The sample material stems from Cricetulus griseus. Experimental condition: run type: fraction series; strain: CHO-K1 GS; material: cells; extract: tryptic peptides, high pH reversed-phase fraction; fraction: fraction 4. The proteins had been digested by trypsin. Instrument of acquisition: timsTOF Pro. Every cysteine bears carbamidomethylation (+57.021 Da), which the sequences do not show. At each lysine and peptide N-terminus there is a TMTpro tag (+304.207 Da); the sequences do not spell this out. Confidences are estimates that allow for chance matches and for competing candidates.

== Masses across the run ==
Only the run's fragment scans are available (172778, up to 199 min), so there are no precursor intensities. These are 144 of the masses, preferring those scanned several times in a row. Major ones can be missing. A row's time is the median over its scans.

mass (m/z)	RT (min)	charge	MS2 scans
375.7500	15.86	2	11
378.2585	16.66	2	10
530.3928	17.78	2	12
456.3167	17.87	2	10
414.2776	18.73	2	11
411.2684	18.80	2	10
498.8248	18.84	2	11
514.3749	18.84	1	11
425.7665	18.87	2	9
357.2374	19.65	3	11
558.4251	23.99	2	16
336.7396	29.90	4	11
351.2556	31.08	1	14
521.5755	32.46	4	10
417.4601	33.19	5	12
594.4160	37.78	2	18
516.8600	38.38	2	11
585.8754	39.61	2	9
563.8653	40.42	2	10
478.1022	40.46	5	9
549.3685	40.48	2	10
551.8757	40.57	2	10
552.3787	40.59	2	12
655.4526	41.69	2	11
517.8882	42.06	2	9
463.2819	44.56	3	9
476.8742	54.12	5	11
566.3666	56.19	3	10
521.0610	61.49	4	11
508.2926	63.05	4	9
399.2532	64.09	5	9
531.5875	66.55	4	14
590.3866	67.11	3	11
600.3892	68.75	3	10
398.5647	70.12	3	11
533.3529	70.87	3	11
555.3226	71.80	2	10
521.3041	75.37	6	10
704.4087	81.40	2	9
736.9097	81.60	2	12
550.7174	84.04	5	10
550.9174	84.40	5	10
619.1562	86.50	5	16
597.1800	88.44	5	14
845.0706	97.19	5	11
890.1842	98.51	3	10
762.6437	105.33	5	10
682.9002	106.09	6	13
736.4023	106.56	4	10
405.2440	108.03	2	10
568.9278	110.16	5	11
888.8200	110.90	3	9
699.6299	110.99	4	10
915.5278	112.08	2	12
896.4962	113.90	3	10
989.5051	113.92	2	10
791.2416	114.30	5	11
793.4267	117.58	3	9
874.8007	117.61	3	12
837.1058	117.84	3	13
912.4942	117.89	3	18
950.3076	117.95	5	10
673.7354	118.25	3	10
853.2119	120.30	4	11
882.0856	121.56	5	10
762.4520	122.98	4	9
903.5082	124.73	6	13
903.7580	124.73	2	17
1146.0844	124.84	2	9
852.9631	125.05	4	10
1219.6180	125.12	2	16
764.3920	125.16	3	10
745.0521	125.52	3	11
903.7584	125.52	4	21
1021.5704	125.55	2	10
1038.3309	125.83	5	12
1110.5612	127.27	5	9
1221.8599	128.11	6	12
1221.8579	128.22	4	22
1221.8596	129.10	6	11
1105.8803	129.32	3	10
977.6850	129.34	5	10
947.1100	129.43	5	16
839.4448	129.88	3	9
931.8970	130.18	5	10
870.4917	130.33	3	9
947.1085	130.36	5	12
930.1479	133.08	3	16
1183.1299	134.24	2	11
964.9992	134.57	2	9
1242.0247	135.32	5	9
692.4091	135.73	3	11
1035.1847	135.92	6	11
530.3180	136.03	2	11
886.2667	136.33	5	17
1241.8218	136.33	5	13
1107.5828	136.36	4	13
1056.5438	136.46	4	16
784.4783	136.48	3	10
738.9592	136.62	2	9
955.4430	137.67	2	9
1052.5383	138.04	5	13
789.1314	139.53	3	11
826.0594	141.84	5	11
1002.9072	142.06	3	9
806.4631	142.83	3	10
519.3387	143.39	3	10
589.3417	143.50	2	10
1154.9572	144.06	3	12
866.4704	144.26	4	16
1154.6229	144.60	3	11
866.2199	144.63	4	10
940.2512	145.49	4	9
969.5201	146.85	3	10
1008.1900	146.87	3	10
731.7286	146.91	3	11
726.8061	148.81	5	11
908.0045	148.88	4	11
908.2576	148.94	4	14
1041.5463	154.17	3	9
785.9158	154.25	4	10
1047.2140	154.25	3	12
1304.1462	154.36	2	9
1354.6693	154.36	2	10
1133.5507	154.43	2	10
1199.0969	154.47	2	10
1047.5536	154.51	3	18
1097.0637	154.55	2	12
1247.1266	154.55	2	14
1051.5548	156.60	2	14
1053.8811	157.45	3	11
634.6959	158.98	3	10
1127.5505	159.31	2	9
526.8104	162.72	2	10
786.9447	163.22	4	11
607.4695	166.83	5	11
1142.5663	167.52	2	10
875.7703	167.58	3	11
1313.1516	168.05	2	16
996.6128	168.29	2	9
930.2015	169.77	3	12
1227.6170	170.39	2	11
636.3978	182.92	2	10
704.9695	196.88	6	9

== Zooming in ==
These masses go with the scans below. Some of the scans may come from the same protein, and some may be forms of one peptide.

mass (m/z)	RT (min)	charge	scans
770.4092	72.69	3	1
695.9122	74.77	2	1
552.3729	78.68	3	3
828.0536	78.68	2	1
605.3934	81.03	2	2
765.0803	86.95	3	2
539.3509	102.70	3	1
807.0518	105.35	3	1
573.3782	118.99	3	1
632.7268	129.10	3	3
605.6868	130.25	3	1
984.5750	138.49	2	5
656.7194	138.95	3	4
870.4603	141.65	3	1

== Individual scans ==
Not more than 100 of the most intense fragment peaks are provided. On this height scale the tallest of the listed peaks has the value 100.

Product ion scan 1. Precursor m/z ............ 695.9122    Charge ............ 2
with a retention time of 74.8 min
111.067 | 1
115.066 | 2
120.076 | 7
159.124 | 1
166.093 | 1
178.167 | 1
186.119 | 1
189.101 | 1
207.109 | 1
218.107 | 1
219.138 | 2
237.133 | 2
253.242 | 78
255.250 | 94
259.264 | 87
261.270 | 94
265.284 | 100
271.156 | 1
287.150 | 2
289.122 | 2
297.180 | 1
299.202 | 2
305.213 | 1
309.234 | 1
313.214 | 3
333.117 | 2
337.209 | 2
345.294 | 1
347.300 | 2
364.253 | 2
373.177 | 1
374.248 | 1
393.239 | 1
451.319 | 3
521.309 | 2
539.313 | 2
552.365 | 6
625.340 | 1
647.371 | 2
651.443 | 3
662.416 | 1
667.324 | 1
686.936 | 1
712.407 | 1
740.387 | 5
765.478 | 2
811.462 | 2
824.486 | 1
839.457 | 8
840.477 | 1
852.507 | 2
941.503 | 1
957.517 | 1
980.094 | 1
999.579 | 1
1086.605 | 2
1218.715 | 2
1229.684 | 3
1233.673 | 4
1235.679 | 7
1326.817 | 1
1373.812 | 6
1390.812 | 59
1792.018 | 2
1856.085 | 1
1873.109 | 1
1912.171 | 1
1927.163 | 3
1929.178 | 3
Annotation:
mz,ion
451.319,y1
552.365,y2
765.478,y4
852.507,y5
999.579,y6
539.313,b2
740.387,b4
839.457,b5
521.309,b2-18
364.253,a1
811.462,a5
1390.812,p
305.213,cleaved tag
Suggested sequence: SFSNVTK [0.90]

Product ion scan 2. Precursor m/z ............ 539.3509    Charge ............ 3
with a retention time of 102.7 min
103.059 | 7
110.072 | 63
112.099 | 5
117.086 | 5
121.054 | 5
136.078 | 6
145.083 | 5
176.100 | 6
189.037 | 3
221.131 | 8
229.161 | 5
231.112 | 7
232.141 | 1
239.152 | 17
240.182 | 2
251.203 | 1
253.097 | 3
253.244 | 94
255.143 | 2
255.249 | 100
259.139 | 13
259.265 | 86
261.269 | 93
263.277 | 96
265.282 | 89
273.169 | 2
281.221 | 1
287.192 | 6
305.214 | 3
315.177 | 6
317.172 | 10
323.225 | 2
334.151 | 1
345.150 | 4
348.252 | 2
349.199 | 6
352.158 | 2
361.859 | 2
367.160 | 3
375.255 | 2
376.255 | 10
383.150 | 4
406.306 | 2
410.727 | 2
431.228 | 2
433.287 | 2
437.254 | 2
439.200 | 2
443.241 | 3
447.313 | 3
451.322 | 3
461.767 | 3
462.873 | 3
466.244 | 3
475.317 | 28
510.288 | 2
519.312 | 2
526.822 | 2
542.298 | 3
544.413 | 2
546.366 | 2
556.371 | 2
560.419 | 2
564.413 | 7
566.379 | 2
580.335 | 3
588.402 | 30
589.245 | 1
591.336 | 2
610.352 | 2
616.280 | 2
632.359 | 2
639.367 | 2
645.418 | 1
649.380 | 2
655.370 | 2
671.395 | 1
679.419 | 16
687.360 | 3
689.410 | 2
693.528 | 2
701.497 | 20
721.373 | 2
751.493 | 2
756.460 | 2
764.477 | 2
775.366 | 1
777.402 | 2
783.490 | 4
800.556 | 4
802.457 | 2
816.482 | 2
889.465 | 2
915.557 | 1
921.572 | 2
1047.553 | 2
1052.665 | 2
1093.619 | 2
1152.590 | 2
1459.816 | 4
Annotation:
mz,ion
451.322,y1
564.413,y2
679.419,y3
816.482,y4
915.557,y5
376.255,b1
475.317,b2
588.402,b3
701.497,b4
800.556,b5
526.822,b7(2+)
348.252,a1
560.419,a3
110.072,imm H
305.214,cleaved tag
Suggested sequence: AVILVHDIK [0.99]

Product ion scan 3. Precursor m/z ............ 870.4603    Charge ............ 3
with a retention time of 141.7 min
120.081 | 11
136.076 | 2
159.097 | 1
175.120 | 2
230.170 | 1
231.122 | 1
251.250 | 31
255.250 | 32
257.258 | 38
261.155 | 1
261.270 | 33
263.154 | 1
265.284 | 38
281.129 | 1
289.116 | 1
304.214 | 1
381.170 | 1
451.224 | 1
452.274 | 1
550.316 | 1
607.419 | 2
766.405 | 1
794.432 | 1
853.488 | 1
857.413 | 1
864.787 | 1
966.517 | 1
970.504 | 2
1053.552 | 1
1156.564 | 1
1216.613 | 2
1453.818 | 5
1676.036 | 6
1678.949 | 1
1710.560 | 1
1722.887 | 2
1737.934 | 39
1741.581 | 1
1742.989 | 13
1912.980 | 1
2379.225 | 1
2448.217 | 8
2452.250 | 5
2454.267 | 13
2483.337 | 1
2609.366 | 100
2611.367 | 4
Annotation:
mz,ion
175.120,y1
607.419,y2
304.214,y2(2+)
853.488,y4
1453.818,y9
1912.980,y13
550.316,b3
857.413,b5
970.504,b6
1156.564,b8
864.787,p-17(3+)
2609.366,p
120.081,imm F
Suggested sequence: SGTFCLADTCLLLMDKR [0.90]

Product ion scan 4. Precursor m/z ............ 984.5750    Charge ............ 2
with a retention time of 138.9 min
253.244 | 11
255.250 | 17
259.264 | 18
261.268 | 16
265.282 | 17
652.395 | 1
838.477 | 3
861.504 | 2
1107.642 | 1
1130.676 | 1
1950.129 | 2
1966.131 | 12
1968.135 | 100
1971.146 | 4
Annotation:
mz,ion
652.395,y4
838.477,y5
1107.642,y8
861.504,b5
1130.676,b8
1968.135,p
Suggested sequence: SIQLDGLVWGGSK [0.90]

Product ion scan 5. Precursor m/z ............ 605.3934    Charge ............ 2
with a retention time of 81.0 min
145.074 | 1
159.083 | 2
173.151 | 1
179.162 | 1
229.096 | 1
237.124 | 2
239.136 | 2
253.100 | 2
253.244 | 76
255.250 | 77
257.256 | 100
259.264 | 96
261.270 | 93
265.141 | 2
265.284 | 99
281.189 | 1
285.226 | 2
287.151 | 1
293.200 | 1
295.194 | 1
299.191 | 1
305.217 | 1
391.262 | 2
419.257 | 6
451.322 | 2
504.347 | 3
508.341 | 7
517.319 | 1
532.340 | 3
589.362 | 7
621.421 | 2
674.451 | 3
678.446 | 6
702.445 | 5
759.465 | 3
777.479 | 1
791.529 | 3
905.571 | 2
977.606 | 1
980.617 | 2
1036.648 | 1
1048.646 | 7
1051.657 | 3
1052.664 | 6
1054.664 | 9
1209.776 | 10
Annotation:
mz,ion
451.322,y1
508.341,y2
621.421,y3
678.446,y4
532.340,b3
589.362,b4
702.445,b5
759.465,b6
504.347,a3
674.451,a5
1209.776,p
Suggested sequence: AVGGLGK [0.35]; else another sequence or form [0.65]

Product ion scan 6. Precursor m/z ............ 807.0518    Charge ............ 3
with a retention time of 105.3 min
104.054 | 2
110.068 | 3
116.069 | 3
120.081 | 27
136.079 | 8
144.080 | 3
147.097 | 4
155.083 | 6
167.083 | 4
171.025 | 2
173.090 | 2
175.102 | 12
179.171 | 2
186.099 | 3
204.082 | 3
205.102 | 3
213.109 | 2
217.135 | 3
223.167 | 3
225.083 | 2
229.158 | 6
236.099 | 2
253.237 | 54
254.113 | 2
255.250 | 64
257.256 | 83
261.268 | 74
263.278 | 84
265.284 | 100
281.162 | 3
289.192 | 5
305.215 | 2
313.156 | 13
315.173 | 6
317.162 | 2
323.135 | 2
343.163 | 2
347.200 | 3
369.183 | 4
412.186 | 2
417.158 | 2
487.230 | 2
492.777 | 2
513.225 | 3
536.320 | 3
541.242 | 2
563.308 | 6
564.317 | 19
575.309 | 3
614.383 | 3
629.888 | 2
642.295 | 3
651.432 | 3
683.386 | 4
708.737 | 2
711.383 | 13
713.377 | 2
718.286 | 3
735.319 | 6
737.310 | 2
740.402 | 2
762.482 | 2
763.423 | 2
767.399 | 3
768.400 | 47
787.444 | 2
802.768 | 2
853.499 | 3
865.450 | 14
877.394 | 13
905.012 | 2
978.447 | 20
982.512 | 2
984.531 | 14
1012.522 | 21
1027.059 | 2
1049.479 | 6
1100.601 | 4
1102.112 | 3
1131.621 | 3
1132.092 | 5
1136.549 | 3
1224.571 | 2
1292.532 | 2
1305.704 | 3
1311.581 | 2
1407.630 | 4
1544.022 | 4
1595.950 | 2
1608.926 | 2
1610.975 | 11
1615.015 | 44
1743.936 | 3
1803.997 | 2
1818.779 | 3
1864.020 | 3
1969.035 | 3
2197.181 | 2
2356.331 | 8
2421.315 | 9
Annotation:
mz,ion
735.319,y6
877.394,y8
978.447,y9
1049.479,y10
1407.630,y14
564.317,b2
711.383,b3
768.400,b4
865.450,b5
1012.522,b6
718.286,y6-17
536.320,a2
683.386,a3
984.531,a6
417.158,int. AACN
104.054,imm M
120.081,imm F
305.215,cleaved tag
Suggested sequence: QMFGPFPSSSATAACNATNR [0.90]

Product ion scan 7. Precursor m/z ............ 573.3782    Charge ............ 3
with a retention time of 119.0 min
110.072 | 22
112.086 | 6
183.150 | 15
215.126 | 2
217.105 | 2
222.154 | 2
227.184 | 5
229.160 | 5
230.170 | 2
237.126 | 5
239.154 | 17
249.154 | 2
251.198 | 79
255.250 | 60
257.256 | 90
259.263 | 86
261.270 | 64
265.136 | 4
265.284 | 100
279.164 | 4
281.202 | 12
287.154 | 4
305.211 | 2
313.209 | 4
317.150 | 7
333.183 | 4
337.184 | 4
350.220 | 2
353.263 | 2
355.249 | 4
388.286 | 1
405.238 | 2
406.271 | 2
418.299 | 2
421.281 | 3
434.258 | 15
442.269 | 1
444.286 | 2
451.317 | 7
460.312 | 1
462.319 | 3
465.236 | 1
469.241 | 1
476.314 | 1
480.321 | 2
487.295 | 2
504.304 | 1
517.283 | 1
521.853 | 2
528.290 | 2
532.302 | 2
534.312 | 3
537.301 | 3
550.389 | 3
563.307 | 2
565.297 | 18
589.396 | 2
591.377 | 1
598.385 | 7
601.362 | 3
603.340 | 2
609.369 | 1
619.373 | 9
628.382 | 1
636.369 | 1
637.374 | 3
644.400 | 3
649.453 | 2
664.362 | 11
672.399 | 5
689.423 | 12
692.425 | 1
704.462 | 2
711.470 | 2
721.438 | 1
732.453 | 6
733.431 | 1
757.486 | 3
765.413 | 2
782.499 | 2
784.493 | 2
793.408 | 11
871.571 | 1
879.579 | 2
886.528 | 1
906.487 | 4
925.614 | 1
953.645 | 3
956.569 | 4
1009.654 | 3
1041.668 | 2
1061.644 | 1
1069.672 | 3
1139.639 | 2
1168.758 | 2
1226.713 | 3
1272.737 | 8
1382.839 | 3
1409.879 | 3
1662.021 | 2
Annotation:
mz,ion
451.317,y1
550.389,y2
649.453,y3
689.423,b3
956.569,b6
1069.672,b7
1168.758,b8
672.399,b3-17
1041.668,a7
112.086,imm R-17
305.211,cleaved tag
Suggested sequence: RLDPLGIVVK [0.90]
Likely interfering peptide: EMVELPLRHPALFK, charge 4, m/z 572.84; its peaks: b2 565.297, y2 598.385, b3 664.362, y3 711.470, b4 793.408, b5 906.487

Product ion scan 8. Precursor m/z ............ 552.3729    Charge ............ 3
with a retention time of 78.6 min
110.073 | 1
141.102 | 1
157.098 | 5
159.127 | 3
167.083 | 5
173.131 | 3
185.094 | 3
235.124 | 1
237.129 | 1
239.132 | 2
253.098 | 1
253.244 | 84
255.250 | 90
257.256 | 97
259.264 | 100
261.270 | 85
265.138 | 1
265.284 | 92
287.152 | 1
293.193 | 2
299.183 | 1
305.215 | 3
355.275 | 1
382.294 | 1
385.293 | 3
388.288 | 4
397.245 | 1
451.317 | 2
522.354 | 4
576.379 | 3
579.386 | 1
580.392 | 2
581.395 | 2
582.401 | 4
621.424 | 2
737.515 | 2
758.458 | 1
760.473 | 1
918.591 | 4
Annotation:
mz,ion
451.317,y1
522.354,y2
621.424,y3
918.591,y6
737.515,b1
305.215,cleaved tag
Suggested sequence: KPSLVAK [0.90]

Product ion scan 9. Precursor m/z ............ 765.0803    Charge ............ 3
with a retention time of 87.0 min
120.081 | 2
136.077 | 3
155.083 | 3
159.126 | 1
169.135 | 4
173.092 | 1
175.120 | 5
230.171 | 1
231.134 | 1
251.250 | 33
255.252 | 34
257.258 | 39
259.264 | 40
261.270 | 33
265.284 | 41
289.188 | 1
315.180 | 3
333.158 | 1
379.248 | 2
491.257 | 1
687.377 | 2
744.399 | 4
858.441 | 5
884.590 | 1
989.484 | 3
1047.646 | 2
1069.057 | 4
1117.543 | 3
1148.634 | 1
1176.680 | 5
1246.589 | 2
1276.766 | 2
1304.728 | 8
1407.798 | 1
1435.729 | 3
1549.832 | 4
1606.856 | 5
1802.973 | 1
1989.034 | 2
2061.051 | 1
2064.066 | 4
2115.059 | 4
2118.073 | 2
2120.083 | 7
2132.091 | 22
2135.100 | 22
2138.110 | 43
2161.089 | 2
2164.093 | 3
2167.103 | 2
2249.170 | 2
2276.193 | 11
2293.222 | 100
Annotation:
mz,ion
175.120,y1
491.257,y5
687.377,y7
744.399,y8
858.441,y9
989.484,y10
1117.543,y11
1246.589,y12
884.590,b2
1047.646,b3
1176.680,b4
1549.832,b7
1606.856,b8
1802.973,b10
2293.222,p
120.081,imm F
136.077,imm Y
Suggested sequence: KFYEQMNGPVTAGSR [0.90]

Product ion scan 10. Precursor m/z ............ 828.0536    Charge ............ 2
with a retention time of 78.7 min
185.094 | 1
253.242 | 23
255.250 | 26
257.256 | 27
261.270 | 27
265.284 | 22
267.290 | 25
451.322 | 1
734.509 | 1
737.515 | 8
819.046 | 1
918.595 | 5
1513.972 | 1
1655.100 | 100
The same neutral mass as scan 8, at another charge and at about the same time. Shared peaks include that scan's b1, y1 and y6.
Annotation:
mz,ion
451.322,y1
734.509,y4
918.595,y6
737.515,b1
819.046,p-18(2+)
1655.100,p
Suggested sequence: KPSLVAK [0.90]

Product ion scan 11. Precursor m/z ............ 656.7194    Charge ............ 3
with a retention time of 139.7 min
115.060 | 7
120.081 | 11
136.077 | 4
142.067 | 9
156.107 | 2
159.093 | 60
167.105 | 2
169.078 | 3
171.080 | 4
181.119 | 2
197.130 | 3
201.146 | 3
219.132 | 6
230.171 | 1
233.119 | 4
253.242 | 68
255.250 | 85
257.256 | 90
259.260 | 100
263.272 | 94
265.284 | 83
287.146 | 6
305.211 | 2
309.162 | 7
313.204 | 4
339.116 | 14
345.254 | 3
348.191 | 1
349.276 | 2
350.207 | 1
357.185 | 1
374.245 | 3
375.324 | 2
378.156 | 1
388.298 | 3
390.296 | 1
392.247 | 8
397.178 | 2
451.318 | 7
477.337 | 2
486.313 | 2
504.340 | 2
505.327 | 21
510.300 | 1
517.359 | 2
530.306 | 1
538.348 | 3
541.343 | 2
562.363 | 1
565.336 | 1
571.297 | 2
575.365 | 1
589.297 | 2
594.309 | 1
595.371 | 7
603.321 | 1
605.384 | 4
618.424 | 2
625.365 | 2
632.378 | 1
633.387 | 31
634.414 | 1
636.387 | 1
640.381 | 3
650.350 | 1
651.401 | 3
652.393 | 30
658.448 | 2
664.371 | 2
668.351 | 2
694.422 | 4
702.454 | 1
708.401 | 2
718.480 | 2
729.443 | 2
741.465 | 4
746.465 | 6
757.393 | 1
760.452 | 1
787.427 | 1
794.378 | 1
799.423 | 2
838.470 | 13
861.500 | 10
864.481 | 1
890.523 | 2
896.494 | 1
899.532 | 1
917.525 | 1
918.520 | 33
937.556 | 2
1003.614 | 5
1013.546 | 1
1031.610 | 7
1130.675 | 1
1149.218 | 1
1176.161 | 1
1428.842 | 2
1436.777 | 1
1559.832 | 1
The same neutral mass as scan 4, at another charge. Recurring here: that scan's b5, b8, y4 and y5.
Annotation:
mz,ion
451.318,y1
538.348,y2
595.371,y3
652.393,y4
838.470,y5
937.556,y6
392.247,b1
505.327,b2
633.387,b3
746.465,b4
861.500,b5
918.520,b6
1031.610,b7
1130.675,b8
603.321,y9-17(2+)
729.443,b4-17
477.337,a2
605.384,a3
718.480,a4
890.523,a6
1003.614,a7
159.093,imm W
305.211,cleaved tag
Suggested sequence: SIQLDGLVWGGSK [0.99]

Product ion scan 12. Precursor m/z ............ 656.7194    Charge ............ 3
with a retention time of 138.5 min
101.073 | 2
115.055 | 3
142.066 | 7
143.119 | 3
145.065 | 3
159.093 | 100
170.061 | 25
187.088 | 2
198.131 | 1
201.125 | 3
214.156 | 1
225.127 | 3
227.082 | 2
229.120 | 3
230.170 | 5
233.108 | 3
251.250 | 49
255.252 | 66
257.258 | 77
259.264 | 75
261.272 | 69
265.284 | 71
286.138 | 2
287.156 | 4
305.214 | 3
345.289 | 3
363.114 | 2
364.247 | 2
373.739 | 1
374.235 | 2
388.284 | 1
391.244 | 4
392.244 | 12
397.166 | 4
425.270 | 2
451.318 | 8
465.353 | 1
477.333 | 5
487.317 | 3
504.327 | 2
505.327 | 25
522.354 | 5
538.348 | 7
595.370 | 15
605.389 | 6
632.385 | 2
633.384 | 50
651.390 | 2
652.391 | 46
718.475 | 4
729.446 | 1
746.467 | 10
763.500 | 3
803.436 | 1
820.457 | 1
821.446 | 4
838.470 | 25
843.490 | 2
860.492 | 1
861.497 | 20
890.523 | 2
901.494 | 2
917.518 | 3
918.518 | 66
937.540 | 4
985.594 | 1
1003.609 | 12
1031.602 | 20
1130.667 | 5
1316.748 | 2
Same precursor as scan 11. The peaks in common include scan 11's b7, b8, y1, y2, y3, y4, y5 and y6.
Annotation:
mz,ion
451.318,y1
538.348,y2
595.370,y3
652.391,y4
838.470,y5
937.540,y6
392.244,b1
505.327,b2
633.384,b3
746.467,b4
861.497,b5
918.518,b6
1031.602,b7
1130.667,b8
1316.748,b9
820.457,y5-18
821.446,y5-17
487.317,b2-18
729.446,b4-17
843.490,b5-18
901.494,b6-17
364.247,a1
477.333,a2
605.389,a3
718.475,a4
890.523,a6
1003.609,a7
286.138,int. LDG
159.093,imm W
305.214,cleaved tag
Suggested sequence: SIQLDGLVWGGSK [0.99]

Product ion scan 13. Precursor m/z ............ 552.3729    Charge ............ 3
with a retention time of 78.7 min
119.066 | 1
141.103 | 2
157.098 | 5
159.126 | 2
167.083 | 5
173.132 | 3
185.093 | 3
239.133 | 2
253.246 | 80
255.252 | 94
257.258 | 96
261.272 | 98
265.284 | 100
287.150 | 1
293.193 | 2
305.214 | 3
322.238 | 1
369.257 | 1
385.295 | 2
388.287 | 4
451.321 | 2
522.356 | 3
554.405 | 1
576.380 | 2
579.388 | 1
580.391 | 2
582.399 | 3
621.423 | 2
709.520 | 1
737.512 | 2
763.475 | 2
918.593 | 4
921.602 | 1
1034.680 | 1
Same precursor as scan 8 and at about the same time. Shared peaks include scan 8's b1, y1, y2, y3 and y6.
Annotation:
mz,ion
451.321,y1
522.356,y2
621.423,y3
918.593,y6
737.512,b1
369.257,b1(2+)
921.602,b3
1034.680,b4
709.520,a1
305.214,cleaved tag
Suggested sequence: KPSLVAK [0.90]

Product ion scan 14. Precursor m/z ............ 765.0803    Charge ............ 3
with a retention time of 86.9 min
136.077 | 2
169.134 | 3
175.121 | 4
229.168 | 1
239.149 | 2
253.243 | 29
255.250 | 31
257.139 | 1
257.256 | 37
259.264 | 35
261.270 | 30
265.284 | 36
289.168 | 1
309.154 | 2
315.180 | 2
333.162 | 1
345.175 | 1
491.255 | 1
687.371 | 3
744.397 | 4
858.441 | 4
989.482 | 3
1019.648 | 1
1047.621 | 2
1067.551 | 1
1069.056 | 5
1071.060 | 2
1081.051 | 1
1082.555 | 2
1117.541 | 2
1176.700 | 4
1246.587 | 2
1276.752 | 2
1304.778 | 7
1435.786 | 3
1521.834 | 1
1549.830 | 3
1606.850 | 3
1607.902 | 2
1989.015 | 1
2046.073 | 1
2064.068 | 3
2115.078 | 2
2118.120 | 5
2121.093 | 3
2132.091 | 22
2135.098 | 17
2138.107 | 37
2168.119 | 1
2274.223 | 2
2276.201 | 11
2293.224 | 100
Same precursor as scan 9 and at about the same time. Shared peaks include that scan's y1, y5, y7, y8, y9, y10, y11 and y12.
Annotation:
mz,ion
175.121,y1
491.255,y5
687.371,y7
744.397,y8
858.441,y9
989.482,y10
1117.541,y11
1246.587,y12
1176.700,b4
1435.786,b6
1549.830,b7
1606.850,b8
1019.648,a3
1521.834,a7
2293.224,p
136.077,imm Y
Suggested sequence: KFYEQMNGPVTAGSR [0.90]

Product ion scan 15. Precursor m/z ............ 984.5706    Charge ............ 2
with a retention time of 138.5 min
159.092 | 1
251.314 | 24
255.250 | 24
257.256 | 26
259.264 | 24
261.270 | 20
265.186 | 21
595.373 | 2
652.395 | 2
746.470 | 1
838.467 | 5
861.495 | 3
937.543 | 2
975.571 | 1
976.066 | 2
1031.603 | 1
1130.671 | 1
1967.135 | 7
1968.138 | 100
The same precursor as scan 4 and at about the same time. Shared peaks include scan 4's b5, b8, y4 and y5.
Annotation:
mz,ion
595.373,y3
652.395,y4
838.467,y5
937.543,y6
746.470,b4
861.495,b5
1031.603,b7
1130.671,b8
975.571,p-18(2+)
976.066,p-17(2+)
1968.138,p
159.092,imm W
Suggested sequence: SIQLDGLVWGGSK [0.90]

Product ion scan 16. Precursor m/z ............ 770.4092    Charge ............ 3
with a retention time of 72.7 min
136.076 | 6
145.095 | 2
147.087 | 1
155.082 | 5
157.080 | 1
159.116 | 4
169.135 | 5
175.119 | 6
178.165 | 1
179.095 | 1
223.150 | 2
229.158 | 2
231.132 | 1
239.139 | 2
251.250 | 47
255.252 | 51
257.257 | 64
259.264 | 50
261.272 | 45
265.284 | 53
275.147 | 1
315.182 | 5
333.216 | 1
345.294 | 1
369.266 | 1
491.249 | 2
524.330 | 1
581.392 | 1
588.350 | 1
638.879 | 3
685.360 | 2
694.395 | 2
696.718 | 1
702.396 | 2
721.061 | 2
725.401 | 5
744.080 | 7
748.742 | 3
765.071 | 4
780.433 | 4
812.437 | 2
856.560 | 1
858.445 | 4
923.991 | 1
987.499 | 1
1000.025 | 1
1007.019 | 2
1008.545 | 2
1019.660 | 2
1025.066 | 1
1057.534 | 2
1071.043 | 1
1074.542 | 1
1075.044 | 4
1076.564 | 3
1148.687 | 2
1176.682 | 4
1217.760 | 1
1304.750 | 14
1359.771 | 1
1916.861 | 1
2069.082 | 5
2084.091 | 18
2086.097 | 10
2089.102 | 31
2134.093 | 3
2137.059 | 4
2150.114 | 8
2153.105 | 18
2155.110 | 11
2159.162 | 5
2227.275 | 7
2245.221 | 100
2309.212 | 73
Compared with scan 9, this peptide measures about 15.99 Da heavier. Shared peaks include that scan's b4, y1, y5 and y9.
Annotation:
mz,ion
175.119,y1
491.249,y5
858.445,y9
369.266,b1(2+)
524.330,b3(2+)
1176.682,b4
1304.750,b5
987.499,b12-17(2+)
1019.660,a3
2309.212,p
136.076,imm Y
Suggested sequence: KFYEQM[+15.9949]NGPVTAGSR [0.90]

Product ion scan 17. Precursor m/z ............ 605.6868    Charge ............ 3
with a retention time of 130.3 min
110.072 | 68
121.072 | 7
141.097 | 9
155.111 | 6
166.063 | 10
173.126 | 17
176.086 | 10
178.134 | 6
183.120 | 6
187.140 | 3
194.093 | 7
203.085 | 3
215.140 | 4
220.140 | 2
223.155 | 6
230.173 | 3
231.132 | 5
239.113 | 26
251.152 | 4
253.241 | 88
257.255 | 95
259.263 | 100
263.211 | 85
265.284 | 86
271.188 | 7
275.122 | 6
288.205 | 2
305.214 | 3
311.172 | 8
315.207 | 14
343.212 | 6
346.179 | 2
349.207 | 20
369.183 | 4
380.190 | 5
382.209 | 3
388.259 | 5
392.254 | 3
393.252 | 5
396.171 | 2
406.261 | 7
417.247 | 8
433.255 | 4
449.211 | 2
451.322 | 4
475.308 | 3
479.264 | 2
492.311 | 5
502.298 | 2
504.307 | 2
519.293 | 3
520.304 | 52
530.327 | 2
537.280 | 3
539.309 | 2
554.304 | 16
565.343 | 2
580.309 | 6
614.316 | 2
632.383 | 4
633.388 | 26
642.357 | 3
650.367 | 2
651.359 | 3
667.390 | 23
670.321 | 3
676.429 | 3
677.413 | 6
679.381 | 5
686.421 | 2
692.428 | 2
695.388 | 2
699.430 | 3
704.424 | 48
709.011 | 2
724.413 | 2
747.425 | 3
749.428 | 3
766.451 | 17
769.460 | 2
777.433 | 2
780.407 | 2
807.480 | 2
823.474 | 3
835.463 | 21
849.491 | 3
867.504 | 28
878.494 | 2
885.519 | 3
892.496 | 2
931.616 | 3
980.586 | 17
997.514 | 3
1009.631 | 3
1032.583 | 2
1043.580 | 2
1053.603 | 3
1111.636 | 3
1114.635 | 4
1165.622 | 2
Annotation:
mz,ion
288.205,y2
417.247,y3
554.304,y4
667.390,y5
766.451,y6
867.504,y7
980.586,y8
1111.636,y9
406.261,b1
520.304,b2
633.388,b3
704.424,b4
835.463,b5
537.280,y4-17
650.367,y5-17
749.428,y6-17
849.491,y7-18
502.298,b2-18
686.421,b4-18
492.311,a2
676.429,a4
346.179,int. MLT
380.190,int. LHE
479.264,int. VLHE
110.072,imm H
305.214,cleaved tag
Suggested sequence: TNIAMLTVLHEIR [0.99]

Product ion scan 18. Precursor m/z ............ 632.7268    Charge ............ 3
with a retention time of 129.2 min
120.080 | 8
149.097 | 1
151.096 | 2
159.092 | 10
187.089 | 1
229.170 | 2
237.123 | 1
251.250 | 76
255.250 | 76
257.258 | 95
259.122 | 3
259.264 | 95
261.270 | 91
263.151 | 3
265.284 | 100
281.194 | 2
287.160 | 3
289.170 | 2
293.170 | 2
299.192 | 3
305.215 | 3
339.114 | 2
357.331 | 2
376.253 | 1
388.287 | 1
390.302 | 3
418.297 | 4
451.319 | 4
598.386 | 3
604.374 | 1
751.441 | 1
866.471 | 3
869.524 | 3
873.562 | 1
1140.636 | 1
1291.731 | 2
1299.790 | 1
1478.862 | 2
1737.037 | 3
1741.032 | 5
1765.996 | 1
Annotation:
mz,ion
451.319,y1
598.386,y2
1478.862,y6
418.297,b1
604.374,b2
751.441,b3
866.471,b4
390.302,a1
120.080,imm F
159.092,imm W
305.215,cleaved tag
Suggested sequence: IWFDKFK [0.90]

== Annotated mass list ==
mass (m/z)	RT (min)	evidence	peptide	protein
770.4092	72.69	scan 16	KFYEQM[+15.9949]NGPVTAGSR	Elongation factor 1-delta (A0A061IHT6)
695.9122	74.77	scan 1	SFSNVTK	Ascc3
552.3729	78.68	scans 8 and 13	KPSLVAK	Elongation factor 1-delta (A0A061IHT6)
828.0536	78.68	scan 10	KPSLVAK	Elongation factor 1-delta (A0A061IHT6)
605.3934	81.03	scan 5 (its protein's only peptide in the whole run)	AVGGLGK (only a guess)	DCD of Homo sapiens, a contaminant, if the peptide is right (rests on one peptide)
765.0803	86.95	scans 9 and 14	KFYEQMNGPVTAGSR	Elongation factor 1-delta (A0A061IHT6)
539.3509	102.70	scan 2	AVILVHDIK	Ascc3
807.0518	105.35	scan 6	QMFGPFPSSSATAACNATNR	Ascc3
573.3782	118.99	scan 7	RLDPLGIVVK	Ascc3
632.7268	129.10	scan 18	IWFDKFK	Elongation factor 1-delta (A0A061IHT6)
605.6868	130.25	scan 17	TNIAMLTVLHEIR	Ascc3
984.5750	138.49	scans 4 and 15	SIQLDGLVWGGSK	Elongation factor 1-delta (A0A061IHT6)
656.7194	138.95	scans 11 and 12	SIQLDGLVWGGSK	Elongation factor 1-delta (A0A061IHT6)
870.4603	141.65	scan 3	SGTFCLADTCLLLMDKR	protein-tyrosine-phosphatase (A0A061I2I6)

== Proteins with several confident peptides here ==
- Scans 1, 2, 6, 7 and 17: 5 peptides of Activating signal cointegrator 1 complex subunit 3 (Ascc3, A0A8C2LCW6). These scans cover residues 12-18, 117-136, 546-558, 593-602 and 1741-1749 of its 2241 residues.
- Scans 4, 8, 9, 10, 11, 12, 13, 14, 15, 16 and 18: 4 peptides of Elongation factor 1-delta (H671_2g6374, A0A061IHT6). These scans cover residues 481-487, 494-508, 678-684 and 709-721 of its 770 residues.